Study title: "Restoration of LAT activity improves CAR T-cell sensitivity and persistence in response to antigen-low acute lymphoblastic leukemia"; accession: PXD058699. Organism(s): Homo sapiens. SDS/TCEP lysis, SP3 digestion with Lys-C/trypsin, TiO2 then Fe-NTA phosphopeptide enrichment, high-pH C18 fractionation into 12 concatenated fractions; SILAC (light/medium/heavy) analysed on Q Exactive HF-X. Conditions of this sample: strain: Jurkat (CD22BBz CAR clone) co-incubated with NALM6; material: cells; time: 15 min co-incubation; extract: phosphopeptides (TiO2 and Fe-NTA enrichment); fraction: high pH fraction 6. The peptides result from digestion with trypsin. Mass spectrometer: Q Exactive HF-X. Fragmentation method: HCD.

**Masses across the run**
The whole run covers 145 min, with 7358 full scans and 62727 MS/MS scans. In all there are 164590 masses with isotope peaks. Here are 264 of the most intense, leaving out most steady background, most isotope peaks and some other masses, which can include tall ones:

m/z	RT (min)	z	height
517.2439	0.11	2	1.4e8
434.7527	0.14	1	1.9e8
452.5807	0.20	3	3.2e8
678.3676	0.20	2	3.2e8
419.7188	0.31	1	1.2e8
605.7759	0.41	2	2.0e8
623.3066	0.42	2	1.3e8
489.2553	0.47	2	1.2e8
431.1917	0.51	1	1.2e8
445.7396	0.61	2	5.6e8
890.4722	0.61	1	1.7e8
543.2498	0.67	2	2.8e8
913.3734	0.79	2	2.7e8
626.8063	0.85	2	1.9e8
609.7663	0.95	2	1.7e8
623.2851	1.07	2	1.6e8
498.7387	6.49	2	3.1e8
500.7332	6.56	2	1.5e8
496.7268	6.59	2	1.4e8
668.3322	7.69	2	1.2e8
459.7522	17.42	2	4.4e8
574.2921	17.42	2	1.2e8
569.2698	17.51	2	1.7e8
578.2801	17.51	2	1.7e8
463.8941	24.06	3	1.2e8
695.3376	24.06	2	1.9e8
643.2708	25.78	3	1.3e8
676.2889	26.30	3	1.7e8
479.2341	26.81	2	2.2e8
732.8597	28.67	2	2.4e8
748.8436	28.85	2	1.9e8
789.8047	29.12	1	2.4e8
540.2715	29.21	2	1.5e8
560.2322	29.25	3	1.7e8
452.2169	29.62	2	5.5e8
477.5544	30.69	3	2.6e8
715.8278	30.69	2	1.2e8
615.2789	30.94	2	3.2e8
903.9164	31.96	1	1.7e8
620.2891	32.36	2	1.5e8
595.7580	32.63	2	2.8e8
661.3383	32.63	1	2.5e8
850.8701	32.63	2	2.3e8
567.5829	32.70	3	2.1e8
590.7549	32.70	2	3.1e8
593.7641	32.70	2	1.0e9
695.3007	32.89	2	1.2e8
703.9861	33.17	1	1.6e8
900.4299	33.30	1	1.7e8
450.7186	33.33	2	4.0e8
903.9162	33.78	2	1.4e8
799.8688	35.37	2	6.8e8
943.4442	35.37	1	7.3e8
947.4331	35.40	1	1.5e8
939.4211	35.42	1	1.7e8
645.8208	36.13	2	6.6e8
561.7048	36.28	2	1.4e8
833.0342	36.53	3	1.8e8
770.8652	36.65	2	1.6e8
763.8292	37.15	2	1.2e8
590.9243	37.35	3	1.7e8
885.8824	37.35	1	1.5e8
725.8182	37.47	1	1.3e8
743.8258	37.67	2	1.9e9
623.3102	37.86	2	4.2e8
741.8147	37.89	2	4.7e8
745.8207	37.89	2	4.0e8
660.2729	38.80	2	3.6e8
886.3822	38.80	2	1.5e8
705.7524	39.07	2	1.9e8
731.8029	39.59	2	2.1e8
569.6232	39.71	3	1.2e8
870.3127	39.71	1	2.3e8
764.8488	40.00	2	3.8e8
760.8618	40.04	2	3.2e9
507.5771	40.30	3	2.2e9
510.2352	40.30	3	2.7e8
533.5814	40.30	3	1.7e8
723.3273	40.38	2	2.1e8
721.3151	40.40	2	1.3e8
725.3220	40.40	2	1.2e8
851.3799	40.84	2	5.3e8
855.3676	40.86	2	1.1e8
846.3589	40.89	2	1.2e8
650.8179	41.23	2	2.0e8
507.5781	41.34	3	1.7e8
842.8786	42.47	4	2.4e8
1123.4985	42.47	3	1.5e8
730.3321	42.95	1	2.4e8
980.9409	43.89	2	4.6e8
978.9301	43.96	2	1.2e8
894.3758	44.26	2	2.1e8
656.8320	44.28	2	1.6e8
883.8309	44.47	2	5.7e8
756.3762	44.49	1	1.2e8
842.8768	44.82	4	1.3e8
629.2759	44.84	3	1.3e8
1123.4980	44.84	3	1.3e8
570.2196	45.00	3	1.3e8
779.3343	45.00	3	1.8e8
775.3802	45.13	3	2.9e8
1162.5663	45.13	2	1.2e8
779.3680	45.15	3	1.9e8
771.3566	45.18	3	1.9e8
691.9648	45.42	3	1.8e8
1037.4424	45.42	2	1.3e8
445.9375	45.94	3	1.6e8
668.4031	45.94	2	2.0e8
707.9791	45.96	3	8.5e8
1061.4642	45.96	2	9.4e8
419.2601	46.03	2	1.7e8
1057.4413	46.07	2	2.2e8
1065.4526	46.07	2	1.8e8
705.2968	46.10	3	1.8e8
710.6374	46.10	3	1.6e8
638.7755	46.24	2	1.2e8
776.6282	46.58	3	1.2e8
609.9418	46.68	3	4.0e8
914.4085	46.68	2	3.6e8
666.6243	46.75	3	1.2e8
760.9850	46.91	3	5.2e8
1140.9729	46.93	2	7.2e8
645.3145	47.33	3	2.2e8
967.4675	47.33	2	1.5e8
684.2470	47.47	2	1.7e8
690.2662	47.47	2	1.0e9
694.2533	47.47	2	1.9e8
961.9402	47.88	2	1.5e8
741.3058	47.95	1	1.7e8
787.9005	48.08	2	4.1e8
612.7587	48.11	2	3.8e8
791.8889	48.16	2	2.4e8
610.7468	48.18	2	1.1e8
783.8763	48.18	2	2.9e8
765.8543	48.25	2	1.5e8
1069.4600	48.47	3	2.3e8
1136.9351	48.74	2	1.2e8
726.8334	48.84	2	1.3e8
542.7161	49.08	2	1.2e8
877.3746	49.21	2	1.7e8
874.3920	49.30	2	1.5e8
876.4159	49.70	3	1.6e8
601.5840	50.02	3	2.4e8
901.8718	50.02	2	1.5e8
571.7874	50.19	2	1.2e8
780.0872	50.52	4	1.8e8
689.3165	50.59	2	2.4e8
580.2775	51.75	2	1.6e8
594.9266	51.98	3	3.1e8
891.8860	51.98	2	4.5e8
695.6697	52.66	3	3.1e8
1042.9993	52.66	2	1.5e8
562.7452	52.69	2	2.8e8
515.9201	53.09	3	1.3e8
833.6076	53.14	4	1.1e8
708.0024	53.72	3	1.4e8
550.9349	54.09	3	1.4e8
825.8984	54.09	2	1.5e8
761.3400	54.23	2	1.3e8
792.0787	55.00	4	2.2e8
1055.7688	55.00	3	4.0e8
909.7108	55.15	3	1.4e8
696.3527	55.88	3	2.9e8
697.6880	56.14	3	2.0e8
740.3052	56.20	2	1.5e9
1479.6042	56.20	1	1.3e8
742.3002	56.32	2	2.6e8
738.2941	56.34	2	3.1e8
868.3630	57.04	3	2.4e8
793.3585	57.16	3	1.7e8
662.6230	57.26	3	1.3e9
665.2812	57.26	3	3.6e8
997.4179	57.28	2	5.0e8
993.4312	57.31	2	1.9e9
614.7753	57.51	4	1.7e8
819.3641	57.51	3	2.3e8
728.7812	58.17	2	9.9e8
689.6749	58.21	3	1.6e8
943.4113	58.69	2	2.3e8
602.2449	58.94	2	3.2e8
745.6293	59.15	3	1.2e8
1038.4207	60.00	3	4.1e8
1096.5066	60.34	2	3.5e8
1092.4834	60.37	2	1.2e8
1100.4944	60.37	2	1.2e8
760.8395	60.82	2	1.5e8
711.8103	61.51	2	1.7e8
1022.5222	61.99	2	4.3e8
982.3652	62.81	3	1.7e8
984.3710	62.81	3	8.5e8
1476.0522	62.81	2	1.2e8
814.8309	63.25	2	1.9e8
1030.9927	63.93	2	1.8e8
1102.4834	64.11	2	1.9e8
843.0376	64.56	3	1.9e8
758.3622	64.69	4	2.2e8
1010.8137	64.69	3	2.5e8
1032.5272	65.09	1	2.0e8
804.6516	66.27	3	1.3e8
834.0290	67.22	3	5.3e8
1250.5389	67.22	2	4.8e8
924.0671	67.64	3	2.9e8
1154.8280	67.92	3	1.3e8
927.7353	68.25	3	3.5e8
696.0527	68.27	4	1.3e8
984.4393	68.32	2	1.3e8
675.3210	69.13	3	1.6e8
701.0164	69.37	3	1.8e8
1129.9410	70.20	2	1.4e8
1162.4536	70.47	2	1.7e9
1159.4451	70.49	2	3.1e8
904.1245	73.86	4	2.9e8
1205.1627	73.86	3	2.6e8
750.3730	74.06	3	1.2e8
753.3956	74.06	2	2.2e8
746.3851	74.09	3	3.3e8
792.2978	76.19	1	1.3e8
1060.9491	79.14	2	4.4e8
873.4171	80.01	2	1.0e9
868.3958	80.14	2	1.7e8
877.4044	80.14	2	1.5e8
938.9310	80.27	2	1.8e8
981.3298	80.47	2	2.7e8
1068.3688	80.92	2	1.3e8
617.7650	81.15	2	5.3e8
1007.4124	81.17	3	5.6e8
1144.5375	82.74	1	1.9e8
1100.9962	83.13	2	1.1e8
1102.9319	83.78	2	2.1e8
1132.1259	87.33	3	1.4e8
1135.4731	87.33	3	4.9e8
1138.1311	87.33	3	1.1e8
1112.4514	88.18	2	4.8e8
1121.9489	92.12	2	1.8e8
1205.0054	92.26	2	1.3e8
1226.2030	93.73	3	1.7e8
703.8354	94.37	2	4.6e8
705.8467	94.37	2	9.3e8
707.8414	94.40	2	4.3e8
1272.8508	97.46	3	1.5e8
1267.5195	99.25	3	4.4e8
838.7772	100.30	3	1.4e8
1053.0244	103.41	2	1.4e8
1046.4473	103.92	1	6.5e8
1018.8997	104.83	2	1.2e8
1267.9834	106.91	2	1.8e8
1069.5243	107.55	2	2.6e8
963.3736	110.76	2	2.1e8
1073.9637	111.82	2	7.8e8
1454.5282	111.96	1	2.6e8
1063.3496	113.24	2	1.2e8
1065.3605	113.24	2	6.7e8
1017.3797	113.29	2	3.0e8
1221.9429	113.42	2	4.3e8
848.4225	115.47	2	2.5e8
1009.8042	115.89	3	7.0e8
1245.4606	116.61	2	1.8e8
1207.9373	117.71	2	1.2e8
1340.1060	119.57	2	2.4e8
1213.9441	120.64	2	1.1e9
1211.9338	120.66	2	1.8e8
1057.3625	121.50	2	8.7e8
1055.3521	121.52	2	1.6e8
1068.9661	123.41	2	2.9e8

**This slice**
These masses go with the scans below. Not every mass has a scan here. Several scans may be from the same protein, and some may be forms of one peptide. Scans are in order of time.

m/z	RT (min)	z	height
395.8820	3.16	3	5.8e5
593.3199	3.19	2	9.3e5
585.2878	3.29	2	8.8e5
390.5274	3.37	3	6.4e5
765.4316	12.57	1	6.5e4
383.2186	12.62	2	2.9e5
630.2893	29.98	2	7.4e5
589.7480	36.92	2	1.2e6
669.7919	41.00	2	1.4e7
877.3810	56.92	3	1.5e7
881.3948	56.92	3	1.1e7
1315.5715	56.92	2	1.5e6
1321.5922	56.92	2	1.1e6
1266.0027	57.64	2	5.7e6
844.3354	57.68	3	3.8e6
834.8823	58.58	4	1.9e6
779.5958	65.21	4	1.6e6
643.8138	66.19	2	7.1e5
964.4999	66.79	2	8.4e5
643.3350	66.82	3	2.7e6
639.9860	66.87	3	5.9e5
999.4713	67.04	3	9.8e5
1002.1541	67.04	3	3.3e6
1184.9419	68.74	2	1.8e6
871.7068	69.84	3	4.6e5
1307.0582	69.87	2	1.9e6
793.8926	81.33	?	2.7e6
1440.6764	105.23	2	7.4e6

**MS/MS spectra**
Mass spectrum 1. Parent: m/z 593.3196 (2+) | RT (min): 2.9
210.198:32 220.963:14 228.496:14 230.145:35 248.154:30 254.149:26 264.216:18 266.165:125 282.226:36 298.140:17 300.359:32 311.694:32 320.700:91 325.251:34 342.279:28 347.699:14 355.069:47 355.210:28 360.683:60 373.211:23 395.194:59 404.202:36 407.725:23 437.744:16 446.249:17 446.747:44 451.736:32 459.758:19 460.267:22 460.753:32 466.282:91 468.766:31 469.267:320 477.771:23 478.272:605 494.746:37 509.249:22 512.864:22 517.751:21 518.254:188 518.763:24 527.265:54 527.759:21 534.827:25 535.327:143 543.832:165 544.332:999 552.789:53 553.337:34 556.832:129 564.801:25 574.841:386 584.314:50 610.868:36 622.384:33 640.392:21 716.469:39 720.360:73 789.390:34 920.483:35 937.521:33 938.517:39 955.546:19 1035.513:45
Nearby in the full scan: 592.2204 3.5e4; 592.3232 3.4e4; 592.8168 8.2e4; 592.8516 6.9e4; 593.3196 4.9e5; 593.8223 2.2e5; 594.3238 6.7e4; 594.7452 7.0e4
Fragment ions: 266.17 [y2 +DK[Label:2H(4)]], 466.28 [y4 +SI], 347.70 [y6^2 +LD], 325.25 [b2 +R[Label:13C(6)]R[Label:13C(6)]], 720.36 [b5 +S[Phospho]LD], 360.68 [b5^2], 404.20 [b6^2 +S], 920.48 [b7 +I], 1035.51 [b8 +D], 518.25 [b8^2], 248.15 [y2-H2O], 622.38 [b5-H3PO4], 311.69 [b5-H3PO4^2], 789.39 [b6-H2O], 355.21 [b6-H3PO4^2], 395.19 [b6-H2O^2], 451.74 [b7-H2O^2], 937.52 [b8-H3PO4], 469.27 [b8-H3PO4^2], 509.25 [b8-H2O^2], 544.33 [parent-H3PO4^2], 584.31 [parent-H2O^2], 938.52 [b8-H3PO4 iso1]
Proposed peptide: R[Label:13C(6)]R[Label:13C(6)]S[Phospho]LDSIDK[Label:2H(4)]
Estimated confidence: high, 90%
Competing matches: R[Label:13C(6)]R[Label:13C(6)]S[Phospho]LDSLDK[Label:2H(4)] [very low, 5%]
Leucine and isoleucine cannot be told apart here.
Protein: Protein furry homolog-like (FRYL, O94915) (or a close relative)

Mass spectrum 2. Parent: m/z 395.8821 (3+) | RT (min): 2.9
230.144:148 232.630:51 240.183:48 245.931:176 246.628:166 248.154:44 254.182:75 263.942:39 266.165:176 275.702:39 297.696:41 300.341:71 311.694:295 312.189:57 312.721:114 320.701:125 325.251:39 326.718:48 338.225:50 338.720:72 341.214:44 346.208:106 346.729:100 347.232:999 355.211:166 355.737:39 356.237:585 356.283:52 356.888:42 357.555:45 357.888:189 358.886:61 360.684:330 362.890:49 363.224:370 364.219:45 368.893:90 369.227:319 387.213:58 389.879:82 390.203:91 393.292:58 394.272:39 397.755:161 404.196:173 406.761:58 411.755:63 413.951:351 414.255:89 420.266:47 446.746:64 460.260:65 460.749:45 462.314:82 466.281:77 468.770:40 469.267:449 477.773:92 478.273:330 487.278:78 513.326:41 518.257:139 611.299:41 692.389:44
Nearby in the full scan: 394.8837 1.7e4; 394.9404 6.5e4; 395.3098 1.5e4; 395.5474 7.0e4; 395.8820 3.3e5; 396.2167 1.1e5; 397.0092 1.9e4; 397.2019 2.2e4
Same neutral mass as scan 1, at another charge and at about the same time. Recurring here: scan 1's b2, b5^2, b6^2, b8^2, y2 and y4.
Fragment ions: 266.17 [y2 +DK[Label:2H(4)]], 466.28 [y4 +SI], 325.25 [b2 +R[Label:13C(6)]R[Label:13C(6)]], 246.63 [b3^2 +S[Phospho]], 360.68 [b5^2 +LD], 404.20 [b6^2 +S], 518.26 [b8^2 +ID], 248.15 [y2-H2O], 394.27 [b3-H3PO4], 254.18 [b4-H3PO4^2], 311.69 [b5-H3PO4^2], 355.21 [b6-H3PO4^2], 411.76 [b7-H3PO4^2], 469.27 [b8-H3PO4^2], 363.22 [parent-H3PO4^3], 389.88 [parent-H2O^3], 390.20 [parent-NH3^3]
Proposed peptide: R[Label:13C(6)]R[Label:13C(6)]S[Phospho]LDSIDK[Label:2H(4)]
Estimated confidence: high, 90%
Competing matches: R[Label:13C(6)]R[Label:13C(6)]S[Phospho]LDSLDK[Label:2H(4)] [very low, 5%]
Leucine and isoleucine cannot be told apart here.
Protein: Protein furry homolog-like (FRYL, O94915) (or a close relative)

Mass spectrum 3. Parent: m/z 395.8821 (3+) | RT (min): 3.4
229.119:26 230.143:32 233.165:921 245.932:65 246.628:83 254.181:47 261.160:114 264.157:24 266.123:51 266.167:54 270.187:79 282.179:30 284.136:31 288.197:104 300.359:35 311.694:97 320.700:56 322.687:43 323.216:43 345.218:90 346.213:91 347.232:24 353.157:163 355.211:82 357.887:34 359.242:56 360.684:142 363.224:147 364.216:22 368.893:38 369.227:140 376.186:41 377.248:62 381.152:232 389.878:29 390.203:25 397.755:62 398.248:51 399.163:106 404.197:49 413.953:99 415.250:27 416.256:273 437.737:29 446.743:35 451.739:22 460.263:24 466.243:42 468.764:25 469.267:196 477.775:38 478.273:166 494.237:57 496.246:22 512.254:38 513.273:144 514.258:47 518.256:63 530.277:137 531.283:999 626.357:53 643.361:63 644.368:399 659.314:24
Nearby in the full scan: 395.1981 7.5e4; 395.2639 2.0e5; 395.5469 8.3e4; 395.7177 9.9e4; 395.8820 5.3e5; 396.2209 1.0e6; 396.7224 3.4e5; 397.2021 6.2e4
The same precursor as scan 2 and at about the same time. Recurring here: scan 2's b3^2, b5^2, b6^2, b8^2 and y2.
Fragment ions: 266.17 [y2 +DK[Label:2H(4)]], 512.25 [y8^2], 246.63 [b3^2 +R[Label:13C(6)]R[Label:13C(6)]S[Phospho]], 360.68 [b5^2 +LD], 404.20 [b6^2 +S], 518.26 [b8^2 +ID], 254.18 [b4-H3PO4^2], 311.69 [b5-H3PO4^2], 355.21 [b6-H3PO4^2], 451.74 [b7-H2O^2], 469.27 [b8-H3PO4^2], 363.22 [parent-H3PO4^3], 389.88 [parent-H2O^3], 390.20 [parent-NH3^3]
Proposed peptide: R[Label:13C(6)]R[Label:13C(6)]S[Phospho]LDSIDK[Label:2H(4)]
Estimated confidence: high, 85%
Competing matches: R[Label:13C(6)]R[Label:13C(6)]S[Phospho]LDSLDK[Label:2H(4)] [very low, 5%]
Leucine and isoleucine cannot be told apart here.
Protein: Protein furry homolog-like (FRYL, O94915) (or a close relative)

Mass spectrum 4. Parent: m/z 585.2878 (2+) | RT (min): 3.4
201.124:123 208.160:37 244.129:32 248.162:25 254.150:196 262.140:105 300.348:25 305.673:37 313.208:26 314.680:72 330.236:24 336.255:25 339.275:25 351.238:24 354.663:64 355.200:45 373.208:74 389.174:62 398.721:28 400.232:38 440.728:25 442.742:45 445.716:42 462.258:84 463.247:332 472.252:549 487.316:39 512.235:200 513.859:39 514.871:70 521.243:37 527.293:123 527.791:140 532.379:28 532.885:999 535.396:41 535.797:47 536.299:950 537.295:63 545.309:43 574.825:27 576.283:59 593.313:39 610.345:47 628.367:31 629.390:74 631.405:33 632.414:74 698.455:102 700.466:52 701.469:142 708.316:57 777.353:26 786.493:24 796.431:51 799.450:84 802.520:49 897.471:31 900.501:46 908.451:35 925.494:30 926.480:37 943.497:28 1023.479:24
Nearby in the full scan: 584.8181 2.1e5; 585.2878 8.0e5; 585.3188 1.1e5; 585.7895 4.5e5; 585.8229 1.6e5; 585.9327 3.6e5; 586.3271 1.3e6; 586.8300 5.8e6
Fragment ions: 262.14 [y2 +DK], 462.26 [y4 +SI], 313.21 [b2 +RR], 708.32 [b5 +S[Phospho]LD], 354.66 [b5^2], 908.45 [b7 +SI], 1023.48 [b8 +D], 512.24 [b8^2], 244.13 [y2-H2O], 248.16 [b4-H3PO4^2], 610.35 [b5-H3PO4], 305.67 [b5-H3PO4^2], 777.35 [b6-H2O], 389.17 [b6-H2O^2], 445.72 [b7-H2O^2], 925.49 [b8-H3PO4], 463.25 [b8-H3PO4^2], 536.30 [parent-H3PO4^2], 576.28 [parent-H2O^2]
Proposed peptide: RRS[Phospho]LDSIDK
Estimated confidence: high, 90%
Competing matches: RRS[Phospho]LDSLDK [very low, 10%]
Leucine and isoleucine cannot be told apart here.
Protein: Protein furry homolog-like (FRYL, O94915) (or a close relative)

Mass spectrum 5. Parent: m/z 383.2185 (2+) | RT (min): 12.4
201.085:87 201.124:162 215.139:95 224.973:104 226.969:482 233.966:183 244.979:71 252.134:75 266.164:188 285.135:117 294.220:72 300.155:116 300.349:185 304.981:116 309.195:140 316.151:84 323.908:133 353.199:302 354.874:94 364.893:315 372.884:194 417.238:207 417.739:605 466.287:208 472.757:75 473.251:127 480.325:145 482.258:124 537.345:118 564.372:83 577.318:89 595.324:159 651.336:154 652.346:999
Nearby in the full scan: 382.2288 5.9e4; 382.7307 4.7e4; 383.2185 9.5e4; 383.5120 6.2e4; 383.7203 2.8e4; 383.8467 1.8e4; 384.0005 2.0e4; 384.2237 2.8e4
Fragment ions: 266.16 [y2 +DK[Label:2H(4)]], 353.20 [y3 +S], 595.32 [y5 +EL], 652.35 [y6 +G], 300.16 [b3 +LGE], 577.32 [y5-H2O], 482.26 [b5-H2O], 316.15 [int(LSD)]
Proposed peptide: LGELSDK[Label:2H(4)]
Estimated confidence: very high, 99%
Protein: Clathrin interactor 1 (CLINT1, Q14677)

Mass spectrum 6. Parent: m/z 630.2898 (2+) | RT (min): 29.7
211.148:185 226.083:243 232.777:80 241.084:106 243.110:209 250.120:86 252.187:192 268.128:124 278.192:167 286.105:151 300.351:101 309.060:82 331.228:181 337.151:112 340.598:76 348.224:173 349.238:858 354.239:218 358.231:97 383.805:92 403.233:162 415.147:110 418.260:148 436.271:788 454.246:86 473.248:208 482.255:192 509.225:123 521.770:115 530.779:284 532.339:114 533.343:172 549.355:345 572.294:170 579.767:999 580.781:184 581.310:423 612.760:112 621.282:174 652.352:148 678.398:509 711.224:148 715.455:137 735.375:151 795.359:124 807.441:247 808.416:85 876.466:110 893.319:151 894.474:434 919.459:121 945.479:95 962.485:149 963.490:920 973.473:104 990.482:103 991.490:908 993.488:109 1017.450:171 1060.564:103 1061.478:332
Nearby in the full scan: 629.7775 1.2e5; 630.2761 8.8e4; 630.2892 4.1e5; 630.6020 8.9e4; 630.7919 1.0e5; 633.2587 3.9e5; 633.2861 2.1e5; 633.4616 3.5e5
Fragment ions: 252.19 [y2 +TK[Label:2H(4)]], 349.24 [y3 +P], 436.27 [y4 +S], 549.36 [y5 +I], 678.40 [y6 +E], 807.44 [y7 +E], 894.47 [y8 +S], 1061.48 [y9 +S[Phospho]], 579.77 [y10^2 +P], 711.22 [b6], 331.23 [y3-H2O], 418.26 [y4-H2O], 876.47 [y8-H2O], 963.49 [y9-H3PO4], 482.26 [y9-H3PO4^2], 530.78 [y10-H3PO4^2], 268.13 [b3-H3PO4], 621.28 [parent-H2O^2]
Proposed peptide: TPS[Phospho]SEEISPTK[Label:2H(4)]
Estimated confidence: high, 95%
Competing matches: TPSS[Phospho]EEISPTK[Label:2H(4)] [very low, 5%]
The fragments leave the site open.
Protein: RalA-binding protein 1 (RALBP1, Q15311)

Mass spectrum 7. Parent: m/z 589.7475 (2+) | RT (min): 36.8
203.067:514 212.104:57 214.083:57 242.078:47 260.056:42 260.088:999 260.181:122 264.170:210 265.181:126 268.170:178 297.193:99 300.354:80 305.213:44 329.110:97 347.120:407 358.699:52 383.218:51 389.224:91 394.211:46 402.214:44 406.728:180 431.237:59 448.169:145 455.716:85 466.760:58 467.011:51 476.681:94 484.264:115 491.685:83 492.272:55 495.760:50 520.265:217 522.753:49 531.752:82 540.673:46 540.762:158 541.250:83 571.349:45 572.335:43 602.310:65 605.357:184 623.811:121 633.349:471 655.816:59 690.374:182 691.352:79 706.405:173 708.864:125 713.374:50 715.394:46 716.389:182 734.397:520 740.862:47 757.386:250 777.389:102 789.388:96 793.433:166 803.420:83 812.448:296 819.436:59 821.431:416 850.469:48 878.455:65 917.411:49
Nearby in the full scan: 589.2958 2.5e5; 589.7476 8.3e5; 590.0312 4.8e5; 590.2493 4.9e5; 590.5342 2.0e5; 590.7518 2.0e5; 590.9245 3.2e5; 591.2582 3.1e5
Fragment ions: 260.18 [b2 +R[Label:13C(6)]P], 389.22 [b3 +E], 520.27 [b4 +M], 633.35 [b5 +L], 734.40 [b6 +T], 821.43 [b7 +S], 878.46 [b8 +G], 203.07 [y2-H3PO4], 260.09 [y3-H3PO4], 347.12 [y4-H3PO4], 448.17 [y5-H3PO4], 716.39 [b6-H2O], 358.70 [b6-H2O^2], 803.42 [b7-H2O], 402.21 [b7-H2O^2], 492.27 [a4], 605.36 [a5], 706.41 [a6], 793.43 [a7], 540.76 [parent-H3PO4^2]
Proposed peptide: R[Label:13C(6)]PEMLTSGS[Phospho]D
Estimated confidence: very high, 98%
Protein: Isoform 2 of POZ-, AT hook-, and zinc finger-containing protein 1 (PATZ1, Q9HBE1-2)

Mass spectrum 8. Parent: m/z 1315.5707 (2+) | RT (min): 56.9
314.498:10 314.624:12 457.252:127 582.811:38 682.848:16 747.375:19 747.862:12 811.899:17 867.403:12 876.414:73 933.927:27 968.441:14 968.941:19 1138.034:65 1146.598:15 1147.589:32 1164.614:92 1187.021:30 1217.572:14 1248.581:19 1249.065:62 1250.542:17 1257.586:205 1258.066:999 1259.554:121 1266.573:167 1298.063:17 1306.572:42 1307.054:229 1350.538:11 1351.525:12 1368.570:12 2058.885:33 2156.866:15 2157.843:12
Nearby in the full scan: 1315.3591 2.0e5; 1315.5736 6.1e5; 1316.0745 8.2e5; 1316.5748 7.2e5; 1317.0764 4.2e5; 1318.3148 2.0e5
Fragment ions: 457.25 [y4], 1164.61 [y10], 682.85 [y12^2 +AE], 747.38 [y13^2 +E], 811.90 [y14^2 +E], 876.41 [y15^2 +E], 933.93 [y16^2 +D], 1187.02 [y20^2], 1146.60 [y10-H2O], 1147.59 [y10-NH3], 867.40 [y15-H2O^2], 968.44 [y17-H3PO4^2], 1138.03 [y20-H3PO4^2], 2156.87 [b18-NH3], 1266.57 [parent-H3PO4^2], 1306.57 [parent-H2O^2], 1307.05 [parent-NH3^2], 968.94 [y17-H3PO4^2 iso1]
Proposed peptide: QEPIES[Phospho]DEEEAEPPREVEPGQR
Estimated confidence: high, 90%
Protein: Histone deacetylase 4 (HDAC4, P56524)

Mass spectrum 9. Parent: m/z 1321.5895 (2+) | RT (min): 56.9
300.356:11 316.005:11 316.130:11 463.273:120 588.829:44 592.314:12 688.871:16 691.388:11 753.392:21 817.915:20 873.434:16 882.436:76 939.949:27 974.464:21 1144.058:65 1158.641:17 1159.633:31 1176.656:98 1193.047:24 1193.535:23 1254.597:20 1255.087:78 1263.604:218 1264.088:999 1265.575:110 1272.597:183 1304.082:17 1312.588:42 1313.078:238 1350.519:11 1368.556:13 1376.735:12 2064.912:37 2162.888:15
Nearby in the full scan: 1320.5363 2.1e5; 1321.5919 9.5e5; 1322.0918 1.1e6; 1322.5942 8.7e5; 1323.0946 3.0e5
Compared with scan 8, the neutral mass is about 12.04 Da heavier. Shifted by that mass, divided by the ion's charge: scan 8's y10 to 1176.66, y12^2 to 688.87, y13^2 to 753.39, y14^2 to 817.92, y15^2 to 882.44.
Fragment ions: 463.27 [y4], 592.31 [y5 +E], 691.39 [y6 +V], 1176.66 [y10], 1376.74 [y12 +AE], 688.87 [y12^2], 753.39 [y13^2 +E], 817.92 [y14^2 +E], 882.44 [y15^2 +E], 939.95 [y16^2 +D], 1193.05 [y20^2], 1158.64 [y10-H2O], 1159.63 [y10-NH3], 873.43 [y15-H2O^2], 974.46 [y17-H3PO4^2], 1144.06 [y20-H3PO4^2], 1368.56 [b12-H3PO4], 2162.89 [b18-NH3], 1272.60 [parent-H3PO4^2], 1312.59 [parent-H2O^2], 1313.08 [parent-NH3^2]
Proposed peptide: QEPIES[Phospho]DEEEAEPPR[Label:13C(6)]EVEPGQR[Label:13C(6)]
Estimated confidence: very high, 99%
Protein: Histone deacetylase 4 (HDAC4, P56524)

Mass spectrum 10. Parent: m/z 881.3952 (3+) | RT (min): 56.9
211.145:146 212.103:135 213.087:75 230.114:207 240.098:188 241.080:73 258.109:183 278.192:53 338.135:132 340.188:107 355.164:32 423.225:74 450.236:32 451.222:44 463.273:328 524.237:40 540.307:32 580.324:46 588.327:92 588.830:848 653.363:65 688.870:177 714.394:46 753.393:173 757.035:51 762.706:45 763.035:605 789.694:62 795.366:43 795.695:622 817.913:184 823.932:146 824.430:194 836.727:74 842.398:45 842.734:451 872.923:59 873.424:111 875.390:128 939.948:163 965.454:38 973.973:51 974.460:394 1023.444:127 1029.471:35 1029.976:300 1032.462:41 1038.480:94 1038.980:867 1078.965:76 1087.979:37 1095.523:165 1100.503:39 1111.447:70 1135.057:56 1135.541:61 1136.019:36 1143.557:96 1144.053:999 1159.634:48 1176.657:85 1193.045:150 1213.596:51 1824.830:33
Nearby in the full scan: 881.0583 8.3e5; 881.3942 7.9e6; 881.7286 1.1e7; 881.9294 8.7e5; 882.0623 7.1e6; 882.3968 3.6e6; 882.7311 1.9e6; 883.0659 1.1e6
Same neutral mass as scan 9, at another charge and at about the same time. Recurring here: that scan's y4, y10, y12^2, y13^2, y14^2, y16^2 and y20^2.
Fragment ions: 463.27 [y4], 540.31 [y9^2], 1176.66 [y10 +P], 588.83 [y10^2], 688.87 [y12^2 +AE], 753.39 [y13^2 +E], 817.91 [y14^2 +E], 939.95 [y16^2 +DE], 1023.44 [y17^2 +S[Phospho]], 1087.98 [y18^2 +E], 1193.05 [y20^2 +PI], 795.70 [y20^3], 258.11 [b2 +QE], 355.16 [b3 +P], 1159.63 [y10-NH3], 580.32 [y10-NH3^2], 873.42 [y15-H2O^2], 974.46 [y17-H3PO4^2], 1038.98 [y18-H3PO4^2], 1078.97 [y18-H2O^2], 1095.52 [y19-H3PO4^2], 1144.05 [y20-H3PO4^2], 240.10 [b2-H2O], 241.08 [b2-NH3], 338.14 [b3-NH3], 450.24 [b4-H2O], 451.22 [b4-NH3], 230.11 [a2], 875.39 [parent-H2O^3], 211.15 [int(PI)], 340.19 [int(EPI)], 714.39 [int(PPR[Label:13C(6)]EVE)]
Proposed peptide: QEPIES[Phospho]DEEEAEPPR[Label:13C(6)]EVEPGQR[Label:13C(6)]
Estimated confidence: very high, 99%
Protein: Histone deacetylase 4 (HDAC4, P56524)

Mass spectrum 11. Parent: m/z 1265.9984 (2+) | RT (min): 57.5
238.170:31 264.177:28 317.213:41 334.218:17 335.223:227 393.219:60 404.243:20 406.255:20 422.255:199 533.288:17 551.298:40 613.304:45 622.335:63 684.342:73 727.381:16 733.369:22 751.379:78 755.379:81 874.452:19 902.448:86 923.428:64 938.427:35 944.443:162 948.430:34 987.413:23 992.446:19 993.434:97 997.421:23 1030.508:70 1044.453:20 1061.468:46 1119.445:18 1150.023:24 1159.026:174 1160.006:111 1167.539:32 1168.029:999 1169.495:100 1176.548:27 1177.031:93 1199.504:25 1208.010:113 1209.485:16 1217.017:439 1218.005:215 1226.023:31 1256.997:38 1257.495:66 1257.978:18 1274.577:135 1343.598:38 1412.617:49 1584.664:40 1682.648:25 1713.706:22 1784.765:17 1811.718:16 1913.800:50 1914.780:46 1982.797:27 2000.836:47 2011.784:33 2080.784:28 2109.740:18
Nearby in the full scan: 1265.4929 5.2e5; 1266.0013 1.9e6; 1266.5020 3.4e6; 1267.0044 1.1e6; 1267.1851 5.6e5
Fragment ions: 238.17 [y2 +SK[Label:2H(4)]], 335.22 [y3 +P], 422.26 [y4 +S], 551.30 [y5 +E], 622.34 [y6 +A], 751.38 [y7 +E], 923.43 [y9 +GD], 264.18 [b2 +R[Label:13C(6)]T], 393.22 [b3 +E], 613.30 [b5 +GY], 684.34 [b6 +A], 755.38 [b7 +A], 902.45 [b8 +F], 1030.51 [b9 +Q], 1274.58 [b11 +ED], 2109.74 [b18], 317.21 [y3-H2O], 404.24 [y4-H2O], 533.29 [y5-H2O], 733.37 [y7-H2O], 992.45 [y10-H3PO4], 1343.60 [b12-H3PO4], 1682.65 [b15-H3PO4], 2011.78 [b18-H3PO4], 727.38 [a7], 874.45 [a8], 1217.02 [parent-H3PO4^2], 1257.00 [parent-H2O^2], 1257.50 [parent-NH3^2]
Proposed peptide: R[Label:13C(6)]TEGYAAFQEDS[Phospho]S[Phospho]GDEAESPSK[Label:2H(4)]
Estimated confidence: very high, 99%
Protein: RalA-binding protein 1 (RALBP1, Q15311)

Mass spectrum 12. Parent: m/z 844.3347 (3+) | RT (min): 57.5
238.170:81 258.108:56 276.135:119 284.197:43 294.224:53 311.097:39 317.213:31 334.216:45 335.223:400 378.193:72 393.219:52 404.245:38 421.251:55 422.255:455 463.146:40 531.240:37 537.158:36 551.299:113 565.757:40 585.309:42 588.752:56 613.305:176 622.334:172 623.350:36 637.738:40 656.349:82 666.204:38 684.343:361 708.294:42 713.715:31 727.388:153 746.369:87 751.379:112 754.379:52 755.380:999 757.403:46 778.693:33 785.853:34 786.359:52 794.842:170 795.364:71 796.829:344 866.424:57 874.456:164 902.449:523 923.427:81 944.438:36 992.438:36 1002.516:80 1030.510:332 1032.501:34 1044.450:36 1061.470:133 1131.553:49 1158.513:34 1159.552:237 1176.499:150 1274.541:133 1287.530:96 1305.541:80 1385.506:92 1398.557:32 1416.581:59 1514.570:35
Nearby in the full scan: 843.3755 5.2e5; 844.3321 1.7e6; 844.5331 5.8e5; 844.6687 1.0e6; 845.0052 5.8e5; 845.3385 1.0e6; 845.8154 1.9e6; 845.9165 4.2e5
Same neutral mass as scan 11, at another charge and at about the same time. Recurring here: scan 11's b9, y2, y3, y4, y5, y6, y7 and y9.
Fragment ions: 238.17 [y2 +SK[Label:2H(4)]], 335.22 [y3 +P], 422.26 [y4 +S], 551.30 [y5 +E], 622.33 [y6 +A], 751.38 [y7 +E], 923.43 [y9 +GD], 393.22 [b3 +R[Label:13C(6)]TE], 613.31 [b5 +GY], 684.34 [b6 +A], 755.38 [b7 +A], 378.19 [b7^2], 902.45 [b8 +F], 1030.51 [b9 +Q], 1159.55 [b10 +E], 317.21 [y3-H2O], 404.25 [y4-H2O], 637.74 [y12-H3PO4^2], 585.31 [a5], 656.35 [a6], 727.39 [a7], 874.46 [a8], 1002.52 [a9], 1131.55 [a10], 258.11 [int(QE)], 276.14 [int(FQ)]
Proposed peptide: R[Label:13C(6)]TEGYAAFQEDS[Phospho]S[Phospho]GDEAESPSK[Label:2H(4)]
Estimated confidence: very high, 99%
Protein: RalA-binding protein 1 (RALBP1, Q15311)

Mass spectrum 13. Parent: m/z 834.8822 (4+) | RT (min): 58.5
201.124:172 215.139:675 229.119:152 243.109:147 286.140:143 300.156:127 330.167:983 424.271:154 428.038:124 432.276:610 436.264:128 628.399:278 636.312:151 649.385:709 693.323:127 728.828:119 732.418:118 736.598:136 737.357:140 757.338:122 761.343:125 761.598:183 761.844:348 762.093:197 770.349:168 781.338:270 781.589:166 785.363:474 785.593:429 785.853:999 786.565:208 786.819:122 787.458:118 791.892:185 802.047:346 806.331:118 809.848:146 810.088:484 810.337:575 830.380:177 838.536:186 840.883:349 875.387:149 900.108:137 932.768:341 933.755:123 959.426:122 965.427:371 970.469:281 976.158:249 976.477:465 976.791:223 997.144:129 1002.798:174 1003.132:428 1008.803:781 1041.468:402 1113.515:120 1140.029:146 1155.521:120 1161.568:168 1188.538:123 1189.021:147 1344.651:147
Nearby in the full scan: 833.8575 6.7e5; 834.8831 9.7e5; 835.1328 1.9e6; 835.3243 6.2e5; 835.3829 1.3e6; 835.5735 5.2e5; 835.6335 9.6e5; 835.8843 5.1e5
Fragment ions: 424.27 [y4], 649.39 [y6 +PQ], 1155.52 [y10], 840.88 [y15^2], 875.39 [y23^3], 965.43 [y27^3], 1003.13 [y28^3 +L], 1041.47 [y29^3 +D], 215.14 [b2 +TI], 330.17 [b3 +D], 732.42 [y7-H3PO4], 791.89 [y15-H3PO4^2], 1113.52 [y21-H3PO4^2], 286.14 [int(DLG)]
Proposed peptide: TIDLGAAAHYTGDK[Label:2H(4)]AS[Phospho]PDQNASTHT[Phospho]PQSSVK[Label:2H(4)]
Estimated confidence: low, 55%
Competing matches: TIDLGAAAHYTGDK[Label:2H(4)]AS[Phospho]PDQNAS[Phospho]THTPQSSVK[Label:2H(4)] [very low, 20%]; TIDLGAAAHYTGDK[Label:2H(4)]AS[Phospho]PDQNAST[Phospho]HTPQSSVK[Label:2H(4)] [very low, 5%]; another sequence or form [very low, 20%]
The fragments leave the site open.
Protein: Clathrin interactor 1 (CLINT1, Q14677), if the peptide is right

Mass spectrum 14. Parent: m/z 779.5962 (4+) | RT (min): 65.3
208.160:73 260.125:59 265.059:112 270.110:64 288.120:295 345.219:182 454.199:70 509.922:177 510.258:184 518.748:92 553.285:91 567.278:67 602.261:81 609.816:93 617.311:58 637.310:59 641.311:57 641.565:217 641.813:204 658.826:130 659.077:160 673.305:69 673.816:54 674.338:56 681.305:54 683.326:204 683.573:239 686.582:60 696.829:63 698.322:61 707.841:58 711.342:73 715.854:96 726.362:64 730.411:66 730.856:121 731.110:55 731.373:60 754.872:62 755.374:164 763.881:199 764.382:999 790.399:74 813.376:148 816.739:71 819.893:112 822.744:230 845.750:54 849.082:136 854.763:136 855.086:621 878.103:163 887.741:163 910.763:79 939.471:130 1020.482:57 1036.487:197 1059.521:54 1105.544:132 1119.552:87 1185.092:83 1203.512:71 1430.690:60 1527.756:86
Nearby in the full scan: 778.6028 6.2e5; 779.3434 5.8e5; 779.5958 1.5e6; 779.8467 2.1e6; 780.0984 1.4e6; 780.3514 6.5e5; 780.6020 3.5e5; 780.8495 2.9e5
Fragment ions: 208.16 [y2 +GK[Label:2H(4)]], 345.22 [y3 +H], 813.38 [y14^2], 1059.52 [y18^2], 288.12 [b3 +TGE], 681.31 [b12^2], 1020.48 [y9-H3PO4], 1119.55 [y10-H3PO4], 609.82 [y11-H3PO4^2], 1430.69 [y13-H3PO4], 715.85 [y13-H3PO4^2], 1527.76 [y14-H3PO4], 764.38 [y14-H3PO4^2], 1185.09 [y21-H3PO4^2], 270.11 [b3-H2O], 454.20 [b5-H3PO4], 696.83 [b13-H3PO4^2], 260.13 [a3]
Proposed peptide: TGEPS[Phospho]PPHDILHEPPDVVS[Phospho]DDEK[Label:2H(4)]DHGK[Label:2H(4)]
Estimated confidence: high, 90%
Protein: RalA-binding protein 1 (RALBP1, Q15311)

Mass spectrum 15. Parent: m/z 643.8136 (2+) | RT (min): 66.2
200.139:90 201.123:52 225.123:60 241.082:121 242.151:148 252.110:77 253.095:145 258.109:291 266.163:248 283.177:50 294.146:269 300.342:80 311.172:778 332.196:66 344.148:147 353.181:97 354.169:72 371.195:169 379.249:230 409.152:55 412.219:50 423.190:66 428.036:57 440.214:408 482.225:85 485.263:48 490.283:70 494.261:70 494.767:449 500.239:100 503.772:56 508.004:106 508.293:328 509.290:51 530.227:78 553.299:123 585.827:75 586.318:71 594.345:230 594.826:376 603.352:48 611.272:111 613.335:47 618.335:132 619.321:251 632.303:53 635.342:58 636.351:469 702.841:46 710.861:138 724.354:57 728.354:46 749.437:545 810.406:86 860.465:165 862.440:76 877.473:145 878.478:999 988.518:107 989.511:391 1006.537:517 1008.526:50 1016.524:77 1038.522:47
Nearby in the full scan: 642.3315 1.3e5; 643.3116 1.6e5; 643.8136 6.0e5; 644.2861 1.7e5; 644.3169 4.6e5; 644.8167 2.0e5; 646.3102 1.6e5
Fragment ions: 266.16 [y2 +DK[Label:2H(4)]], 379.25 [y3 +L], 508.29 [y4 +E], 636.35 [y5 +Q], 749.44 [y6 +I], 878.48 [y7 +E], 1006.54 [y8 +Q], 503.77 [y8^2], 409.15 [b3 +S[Phospho]IQ], 490.28 [y4-H2O], 618.34 [y5-H2O], 619.32 [y5-NH3], 860.47 [y7-H2O], 988.52 [y8-H2O], 989.51 [y8-NH3], 494.77 [y8-H2O^2], 311.17 [b3-H3PO4], 440.21 [b4-H3PO4], 553.30 [b5-H3PO4], 810.41 [b7-H3PO4], 253.10 [a2], 594.83 [parent-H3PO4^2], 242.15 [int(IQ)], 258.11 [int(QE)], 353.18 [int(IQE-H2O)], 371.20 [int(IQE)], 500.24 [int(EIQE)]
Proposed peptide: S[Phospho]IQEIQELDK[Label:2H(4)]
Estimated confidence: very high, 99%
Protein: Rho GDP-dissociation inhibitor 1 (ARHGDIA, P52565)

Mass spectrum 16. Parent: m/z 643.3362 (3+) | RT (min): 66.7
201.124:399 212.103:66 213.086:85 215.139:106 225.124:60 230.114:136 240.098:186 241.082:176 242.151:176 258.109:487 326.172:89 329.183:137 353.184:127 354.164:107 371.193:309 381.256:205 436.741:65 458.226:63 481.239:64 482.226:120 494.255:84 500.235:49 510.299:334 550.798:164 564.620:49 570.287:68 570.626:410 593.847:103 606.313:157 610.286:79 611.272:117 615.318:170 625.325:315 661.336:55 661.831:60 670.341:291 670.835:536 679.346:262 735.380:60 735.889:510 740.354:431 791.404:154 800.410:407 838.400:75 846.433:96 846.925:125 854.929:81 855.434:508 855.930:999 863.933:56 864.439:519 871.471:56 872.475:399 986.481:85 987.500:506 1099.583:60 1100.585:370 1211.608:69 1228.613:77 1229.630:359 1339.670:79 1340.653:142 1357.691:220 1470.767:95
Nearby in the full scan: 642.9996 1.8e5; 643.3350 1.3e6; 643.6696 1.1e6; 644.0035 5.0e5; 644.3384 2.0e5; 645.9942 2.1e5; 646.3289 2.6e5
Fragment ions: 381.26 [y3 +SLR[Label:13C(6)]], 510.30 [y4 +E], 625.33 [y5 +D], 740.35 [y6 +D], 872.48 [y7 +K[Label:2H(4)]], 436.74 [y7^2], 987.50 [y8 +D], 494.26 [y8^2], 1100.59 [y9 +L], 550.80 [y9^2], 1229.63 [y10 +E], 615.32 [y10^2], 1357.69 [y11 +Q], 679.35 [y11^2], 1470.77 [y12 +I], 735.89 [y12^2], 800.41 [y13^2 +E], 864.44 [y14^2 +Q], 201.12 [b2 +SI], 329.18 [b3 +Q], 458.23 [b4 +E], 1211.61 [y10-H2O], 606.31 [y10-H2O^2], 1339.67 [y11-H2O], 1340.65 [y11-NH3], 670.34 [y11-H2O^2], 670.84 [y11-NH3^2], 791.40 [y13-H2O^2], 855.93 [y14-NH3^2], 230.11 [int(QE-CO)], 240.10 [int(QE-H2O)], 242.15 [int(IQ)], 258.11 [int(QE)], 353.18 [int(IQE-H2O)], 371.19 [int(IQE)], 500.24 [int(EIQE)]
Proposed peptide: SIQEIQELDK[Label:2H(4)]DDESLR[Label:13C(6)]
Estimated confidence: very high, 99%
Protein: Rho GDP-dissociation inhibitor 1 (ARHGDIA, P52565)

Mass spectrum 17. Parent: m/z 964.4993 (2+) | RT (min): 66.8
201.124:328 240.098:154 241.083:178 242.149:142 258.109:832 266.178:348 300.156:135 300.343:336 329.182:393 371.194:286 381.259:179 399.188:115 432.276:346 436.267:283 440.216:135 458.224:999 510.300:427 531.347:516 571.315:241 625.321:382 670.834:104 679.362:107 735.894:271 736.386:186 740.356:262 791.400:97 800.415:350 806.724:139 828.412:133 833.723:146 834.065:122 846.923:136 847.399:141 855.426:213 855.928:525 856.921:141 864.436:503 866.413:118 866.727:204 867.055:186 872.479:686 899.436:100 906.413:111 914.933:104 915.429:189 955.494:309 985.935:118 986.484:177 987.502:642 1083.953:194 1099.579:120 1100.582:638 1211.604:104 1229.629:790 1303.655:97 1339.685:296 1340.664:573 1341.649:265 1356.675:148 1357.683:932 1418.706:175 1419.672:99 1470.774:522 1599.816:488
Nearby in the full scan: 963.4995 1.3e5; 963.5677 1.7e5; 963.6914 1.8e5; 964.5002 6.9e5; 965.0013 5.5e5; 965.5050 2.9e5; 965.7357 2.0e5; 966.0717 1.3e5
The same neutral mass as scan 16, at another charge and at about the same time. Recurring here: scan 16's y8, y9, y10, y11, y12, y12^2, y13^2 and y14^2.
Fragment ions: 381.26 [y3 +SLR[Label:13C(6)]], 510.30 [y4 +E], 625.32 [y5 +D], 740.36 [y6 +D], 872.48 [y7 +K[Label:2H(4)]], 987.50 [y8 +D], 1100.58 [y9 +L], 1229.63 [y10 +E], 1357.68 [y11 +Q], 1470.77 [y12 +I], 735.89 [y12^2], 1599.82 [y13 +E], 800.42 [y13^2], 864.44 [y14^2 +Q], 201.12 [b2 +SI], 329.18 [b3 +Q], 458.22 [b4 +E], 571.32 [b5 +I], 828.41 [b7 +QE], 1303.66 [b11], 1418.71 [b12 +D], 1211.60 [y10-H2O], 1339.69 [y11-H2O], 1340.66 [y11-NH3], 670.83 [y11-NH3^2], 791.40 [y13-H2O^2], 855.43 [y14-H2O^2], 855.93 [y14-NH3^2], 440.22 [b4-H2O], 955.49 [parent-H2O^2], 240.10 [int(QE-H2O)], 242.15 [int(IQ)], 258.11 [int(QE)], 371.19 [int(IQE)]
Proposed peptide: SIQEIQELDK[Label:2H(4)]DDESLR[Label:13C(6)]
Estimated confidence: very high, 99%
Protein: Rho GDP-dissociation inhibitor 1 (ARHGDIA, P52565)

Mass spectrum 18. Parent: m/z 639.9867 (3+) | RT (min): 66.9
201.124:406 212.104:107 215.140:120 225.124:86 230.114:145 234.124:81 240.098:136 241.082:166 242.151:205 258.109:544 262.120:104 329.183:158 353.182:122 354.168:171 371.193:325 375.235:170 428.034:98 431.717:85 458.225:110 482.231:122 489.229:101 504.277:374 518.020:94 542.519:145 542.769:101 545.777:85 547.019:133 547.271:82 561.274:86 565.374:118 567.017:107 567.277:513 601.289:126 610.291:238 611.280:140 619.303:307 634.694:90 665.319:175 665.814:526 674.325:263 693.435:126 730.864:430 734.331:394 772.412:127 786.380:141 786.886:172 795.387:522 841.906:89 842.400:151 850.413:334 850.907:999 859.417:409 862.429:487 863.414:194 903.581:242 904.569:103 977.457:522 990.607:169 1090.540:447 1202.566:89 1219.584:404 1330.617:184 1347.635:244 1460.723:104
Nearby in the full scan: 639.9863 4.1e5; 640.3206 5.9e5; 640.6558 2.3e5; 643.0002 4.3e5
Relative to scan 17, the neutral mass is about 10.05 Da lighter. Shared peaks include that scan's b2, b3 and b4. Moved by the same mass: scan 17's y7 to 862.43, y8 to 977.46, y9 to 1090.54, y10 to 1219.58, y11 to 1347.64.
Fragment ions: 375.24 [y3 +SLR], 504.28 [y4 +E], 619.30 [y5 +D], 734.33 [y6 +D], 862.43 [y7 +K], 431.72 [y7^2], 977.46 [y8 +D], 489.23 [y8^2], 1090.54 [y9 +L], 545.78 [y9^2], 1219.58 [y10 +E], 610.29 [y10^2], 1347.64 [y11 +Q], 674.33 [y11^2], 1460.72 [y12 +I], 730.86 [y12^2], 795.39 [y13^2 +E], 859.42 [y14^2 +Q], 201.12 [b2 +SI], 329.18 [b3 +Q], 458.23 [b4 +E], 601.29 [y5-H2O], 1202.57 [y10-NH3], 1330.62 [y11-NH3], 665.32 [y11-H2O^2], 665.81 [y11-NH3^2], 786.38 [y13-H2O^2], 850.41 [y14-H2O^2], 850.91 [y14-NH3^2], 863.41 [b15-H2O^2], 230.11 [int(QE-CO)], 240.10 [int(QE-H2O)], 242.15 [int(IQ)], 258.11 [int(QE)], 353.18 [int(IQE-H2O)], 371.19 [int(IQE)], 786.89 [y13-H2O^2 iso1]
Proposed peptide: SIQEIQELDKDDESLR
Estimated confidence: very high, 99%
Protein: Rho GDP-dissociation inhibitor 1 (ARHGDIA, P52565)

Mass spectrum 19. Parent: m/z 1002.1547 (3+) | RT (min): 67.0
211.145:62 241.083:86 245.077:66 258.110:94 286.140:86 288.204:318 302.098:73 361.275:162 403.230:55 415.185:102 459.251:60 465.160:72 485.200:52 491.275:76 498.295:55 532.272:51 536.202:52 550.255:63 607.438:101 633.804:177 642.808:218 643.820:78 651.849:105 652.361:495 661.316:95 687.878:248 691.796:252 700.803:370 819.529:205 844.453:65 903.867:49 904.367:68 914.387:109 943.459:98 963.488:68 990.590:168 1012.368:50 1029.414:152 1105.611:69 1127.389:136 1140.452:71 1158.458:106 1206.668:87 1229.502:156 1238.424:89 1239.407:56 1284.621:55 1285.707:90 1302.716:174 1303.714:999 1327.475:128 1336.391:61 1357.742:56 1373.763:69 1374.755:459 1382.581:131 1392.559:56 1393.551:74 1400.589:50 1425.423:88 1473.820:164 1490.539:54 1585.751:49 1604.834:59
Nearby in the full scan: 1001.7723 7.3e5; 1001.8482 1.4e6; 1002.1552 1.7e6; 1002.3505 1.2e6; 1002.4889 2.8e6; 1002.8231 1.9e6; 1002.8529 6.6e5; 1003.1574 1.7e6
Fragment ions: 361.28 [y3 +PIK[Label:2H(4)]], 607.44 [y5 +NK[Label:2H(4)]], 819.53 [y7 +PD], 990.59 [y9 +GN], 1105.61 [y10 +D], 1206.67 [y11 +T], 1303.71 [y12 +P], 652.36 [y12^2], 1374.76 [y13 +A], 687.88 [y13^2], 1473.82 [y14 +V], 211.15 [b2 +IP], 498.30 [b5 +SVT], 1400.59 [b14], 1285.71 [y12-H2O], 1357.74 [y13-NH3], 844.45 [y16-H2O^2], 1382.58 [b14-H2O], 459.25 [int(PDNK[Label:2H(4)])], 485.20 [int(PTDGN)]
Proposed peptide: IPSVTS[Phospho]GTTSSSNTMVAPTDGNPDNK[Label:2H(4)]PIK[Label:2H(4)]
Estimated confidence: very low, 25%
Competing matches: IPSVTSGTTSSS[Phospho]NTMVAPTDGNPDNK[Label:2H(4)]PIK[Label:2H(4)] [very low, 15%]; IPSVTSGTTSS[Phospho]SNTMVAPTDGNPDNK[Label:2H(4)]PIK[Label:2H(4)] [very low, 15%]; IPSVTSGTTS[Phospho]SSNTMVAPTDGNPDNK[Label:2H(4)]PIK[Label:2H(4)] [very low, 15%]; another sequence or form [very low, 30%]
The fragments leave the site open.
Protein: Protein furry homolog-like (FRYL, O94915), if the peptide is right

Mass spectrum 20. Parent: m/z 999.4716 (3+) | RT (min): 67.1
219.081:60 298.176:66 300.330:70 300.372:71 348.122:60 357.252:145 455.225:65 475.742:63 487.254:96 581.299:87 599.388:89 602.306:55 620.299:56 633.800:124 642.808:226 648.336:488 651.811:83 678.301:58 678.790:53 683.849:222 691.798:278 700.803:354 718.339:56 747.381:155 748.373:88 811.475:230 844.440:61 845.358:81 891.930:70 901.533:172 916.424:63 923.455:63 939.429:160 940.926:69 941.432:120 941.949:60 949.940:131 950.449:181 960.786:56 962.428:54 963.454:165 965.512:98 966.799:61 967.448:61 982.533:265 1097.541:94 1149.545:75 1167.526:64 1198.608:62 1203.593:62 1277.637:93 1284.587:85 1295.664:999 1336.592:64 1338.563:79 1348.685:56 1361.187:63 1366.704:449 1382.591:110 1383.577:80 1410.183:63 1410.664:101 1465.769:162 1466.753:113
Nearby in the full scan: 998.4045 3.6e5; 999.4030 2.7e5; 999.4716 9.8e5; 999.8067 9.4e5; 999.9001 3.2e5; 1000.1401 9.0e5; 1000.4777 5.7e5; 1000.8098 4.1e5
Fragment ions: 357.25 [y3 +PIK], 599.39 [y5 +NK], 811.48 [y7 +PD], 982.53 [y9 +GN], 1198.61 [y11 +TD], 1295.66 [y12 +P], 648.34 [y12^2], 1366.70 [y13 +A], 683.85 [y13^2], 1465.77 [y14 +V], 298.18 [b3 +IPS], 965.51 [y9-NH3], 1277.64 [y12-H2O], 1348.69 [y13-H2O], 1382.59 [b14-H2O], 1383.58 [b14-NH3], 966.80 [parent-H3PO4^3], 455.23 [int(PDNK)]
Proposed peptide: IPSVTS[Phospho]GTTSSSNTMVAPTDGNPDNKPIK
Estimated confidence: very low, 15%
Competing matches: IPSVTSGTTSSS[Phospho]NTMVAPTDGNPDNKPIK [very low, 15%]; IPSVTSGTTSS[Phospho]SNTMVAPTDGNPDNKPIK [very low, 15%]; IPSVTSGTTS[Phospho]SSNTMVAPTDGNPDNKPIK [very low, 15%]; another sequence or form [low, 40%]
The fragments leave the site open.
Protein: Protein furry homolog-like (FRYL, O94915), if the peptide is right

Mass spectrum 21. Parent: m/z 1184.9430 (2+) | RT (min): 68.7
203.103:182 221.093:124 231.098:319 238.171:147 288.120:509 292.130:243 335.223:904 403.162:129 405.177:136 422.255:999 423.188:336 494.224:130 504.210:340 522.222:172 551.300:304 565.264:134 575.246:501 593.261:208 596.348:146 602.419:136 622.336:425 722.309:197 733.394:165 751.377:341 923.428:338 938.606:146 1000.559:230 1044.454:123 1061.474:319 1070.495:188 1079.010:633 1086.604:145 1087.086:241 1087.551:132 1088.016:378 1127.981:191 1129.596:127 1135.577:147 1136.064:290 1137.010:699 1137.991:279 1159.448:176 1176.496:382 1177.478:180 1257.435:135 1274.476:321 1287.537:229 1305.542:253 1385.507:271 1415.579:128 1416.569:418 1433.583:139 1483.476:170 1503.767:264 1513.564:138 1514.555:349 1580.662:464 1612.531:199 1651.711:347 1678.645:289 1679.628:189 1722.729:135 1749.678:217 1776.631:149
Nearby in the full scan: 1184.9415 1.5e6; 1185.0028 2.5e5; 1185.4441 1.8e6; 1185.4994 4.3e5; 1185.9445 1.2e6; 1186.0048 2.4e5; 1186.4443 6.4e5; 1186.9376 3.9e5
Compared with scan 11, the neutral mass is about 162.11 Da lighter. Recurring here: that scan's y2, y3, y4, y5, y6, y7 and y9. Moved by the same mass: scan 11's b6 to 522.22 (b5 here), b7 to 593.26 (b6 here).
Fragment ions: 238.17 [y2 +SK[Label:2H(4)]], 335.22 [y3 +P], 422.26 [y4 +S], 551.30 [y5 +E], 622.34 [y6 +A], 751.38 [y7 +E], 923.43 [y9 +GD], 1257.44 [y11 +S[Phospho]S[Phospho]], 1776.63 [y15], 231.10 [b2 +TE], 288.12 [b3 +G], 522.22 [b5 +YA], 593.26 [b6 +A], 1159.45 [y11-H3PO4], 1274.48 [y12-H3PO4], 1483.48 [y13-H2O], 1612.53 [y14-NH3], 1678.65 [y15-H3PO4], 1749.68 [y16-H3PO4], 504.21 [b5-H2O], 575.25 [b6-H2O], 722.31 [b7-H2O], 203.10 [a2], 494.22 [a5], 565.26 [a6], 221.09 [int(GY)], 292.13 [int(GYA)], 405.18 [int(FQE)]
Proposed peptide: TEGYAAFQEDS[Phospho]S[Phospho]GDEAESPSK[Label:2H(4)]
Estimated confidence: very high, 99%
Protein: RalA-binding protein 1 (RALBP1, Q15311)

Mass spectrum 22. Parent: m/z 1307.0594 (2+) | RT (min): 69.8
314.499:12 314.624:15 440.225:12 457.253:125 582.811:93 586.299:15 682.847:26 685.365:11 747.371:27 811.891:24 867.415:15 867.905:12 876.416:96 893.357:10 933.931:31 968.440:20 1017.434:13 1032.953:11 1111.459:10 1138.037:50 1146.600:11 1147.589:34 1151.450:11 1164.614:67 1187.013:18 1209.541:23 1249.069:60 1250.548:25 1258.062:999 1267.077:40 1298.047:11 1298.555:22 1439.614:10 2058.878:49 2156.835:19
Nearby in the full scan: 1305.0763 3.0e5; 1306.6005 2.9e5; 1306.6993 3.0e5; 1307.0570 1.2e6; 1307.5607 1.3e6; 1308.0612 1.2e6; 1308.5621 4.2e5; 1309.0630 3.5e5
Compared with scan 8, this peptide measures about 17.02 Da lighter. Recurring here: that scan's y4, y10, y12^2, y13^2, y14^2, y15^2, y16^2 and y20^2.
Fragment ions: 457.25 [y4], 586.30 [y5 +E], 685.37 [y6 +V], 1164.61 [y10], 682.85 [y12^2 +AE], 747.37 [y13^2 +E], 811.89 [y14^2 +E], 876.42 [y15^2 +E], 933.93 [y16^2 +D], 1017.43 [y17^2 +S[Phospho]], 1187.01 [y20^2 +PIE], 2156.84 [b18], 440.23 [y4-NH3], 1146.60 [y10-H2O], 1147.59 [y10-NH3], 867.42 [y15-H2O^2], 867.91 [y15-NH3^2], 968.44 [y17-H3PO4^2], 1032.95 [y18-H3PO4^2], 1138.04 [y20-H3PO4^2], 893.36 [b8-H3PO4], 1151.45 [b10-H3PO4], 2058.88 [b18-H3PO4], 1258.06 [parent-H3PO4^2], 1298.05 [parent-H2O^2], 1298.56 [parent-NH3^2]
Proposed peptide: [Gln->pyro-Glu]-QEPIES[Phospho]DEEEAEPPREVEPGQR
Estimated confidence: very high, 99%
Protein: Histone deacetylase 4 (HDAC4, P56524)

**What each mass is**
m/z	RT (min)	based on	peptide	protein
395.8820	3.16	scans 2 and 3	R[Label:13C(6)]R[Label:13C(6)]S[Phospho]LDSIDK[Label:2H(4)]	FRYL (or a close relative)
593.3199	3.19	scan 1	R[Label:13C(6)]R[Label:13C(6)]S[Phospho]LDSIDK[Label:2H(4)]	FRYL (or a close relative)
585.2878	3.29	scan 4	RRS[Phospho]LDSIDK	FRYL (or a close relative)
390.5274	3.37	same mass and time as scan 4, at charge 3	RRS[Phospho]LDSIDK	FRYL (or a close relative)
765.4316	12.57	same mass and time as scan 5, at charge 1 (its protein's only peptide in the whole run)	LGELSDK[Label:2H(4)]	CLINT1 (rests on one peptide)
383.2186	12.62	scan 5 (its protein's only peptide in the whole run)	LGELSDK[Label:2H(4)]	CLINT1 (rests on one peptide)
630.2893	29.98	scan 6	TPS[Phospho]SEEISPTK[Label:2H(4)] (site uncertain)	RALBP1
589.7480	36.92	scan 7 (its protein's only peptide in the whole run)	R[Label:13C(6)]PEMLTSGS[Phospho]D	PATZ1 (rests on one peptide)
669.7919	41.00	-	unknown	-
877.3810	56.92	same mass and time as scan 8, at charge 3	QEPIES[Phospho]DEEEAEPPREVEPGQR	HDAC4
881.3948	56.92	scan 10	QEPIES[Phospho]DEEEAEPPR[Label:13C(6)]EVEPGQR[Label:13C(6)]	HDAC4
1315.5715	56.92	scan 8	QEPIES[Phospho]DEEEAEPPREVEPGQR	HDAC4
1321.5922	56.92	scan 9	QEPIES[Phospho]DEEEAEPPR[Label:13C(6)]EVEPGQR[Label:13C(6)]	HDAC4
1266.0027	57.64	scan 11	R[Label:13C(6)]TEGYAAFQEDS[Phospho]S[Phospho]GDEAESPSK[Label:2H(4)]	RALBP1
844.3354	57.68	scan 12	R[Label:13C(6)]TEGYAAFQEDS[Phospho]S[Phospho]GDEAESPSK[Label:2H(4)]	RALBP1
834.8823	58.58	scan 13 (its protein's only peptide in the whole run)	TIDLGAAAHYTGDK[Label:2H(4)]AS[Phospho]PDQNASTHT[Phospho]PQSSVK[Label:2H(4)] (uncertain)	CLINT1, if the peptide is right (rests on one peptide)
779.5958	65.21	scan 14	TGEPS[Phospho]PPHDILHEPPDVVS[Phospho]DDEK[Label:2H(4)]DHGK[Label:2H(4)]	RALBP1
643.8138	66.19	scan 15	S[Phospho]IQEIQELDK[Label:2H(4)]	ARHGDIA
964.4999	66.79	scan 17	SIQEIQELDK[Label:2H(4)]DDESLR[Label:13C(6)]	ARHGDIA
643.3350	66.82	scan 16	SIQEIQELDK[Label:2H(4)]DDESLR[Label:13C(6)]	ARHGDIA
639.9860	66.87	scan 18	SIQEIQELDKDDESLR	ARHGDIA
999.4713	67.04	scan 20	IPSVTS[Phospho]GTTSSSNTMVAPTDGNPDNKPIK (only a guess)	FRYL, if the peptide is right
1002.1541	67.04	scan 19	IPSVTS[Phospho]GTTSSSNTMVAPTDGNPDNK[Label:2H(4)]PIK[Label:2H(4)] (only a guess)	FRYL, if the peptide is right
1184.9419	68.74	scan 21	TEGYAAFQEDS[Phospho]S[Phospho]GDEAESPSK[Label:2H(4)]	RALBP1
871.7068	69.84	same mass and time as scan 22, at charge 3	[Gln->pyro-Glu]-QEPIES[Phospho]DEEEAEPPREVEPGQR	HDAC4
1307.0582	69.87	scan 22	[Gln->pyro-Glu]-QEPIES[Phospho]DEEEAEPPREVEPGQR	HDAC4
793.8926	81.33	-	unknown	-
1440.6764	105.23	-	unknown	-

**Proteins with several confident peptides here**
- Scans 6, 11, 12, 14 and 21: 4 peptides of RalA-binding protein 1 (RALBP1, Q15311). These scans cover residues 27-37, 44-70 and 81-102 of its 655 residues.
- Scans 15, 16, 17 and 18: 2 peptides of Rho GDP-dissociation inhibitor 1 (ARHGDIA, P52565). These scans cover residues 34-49 of its 204 residues.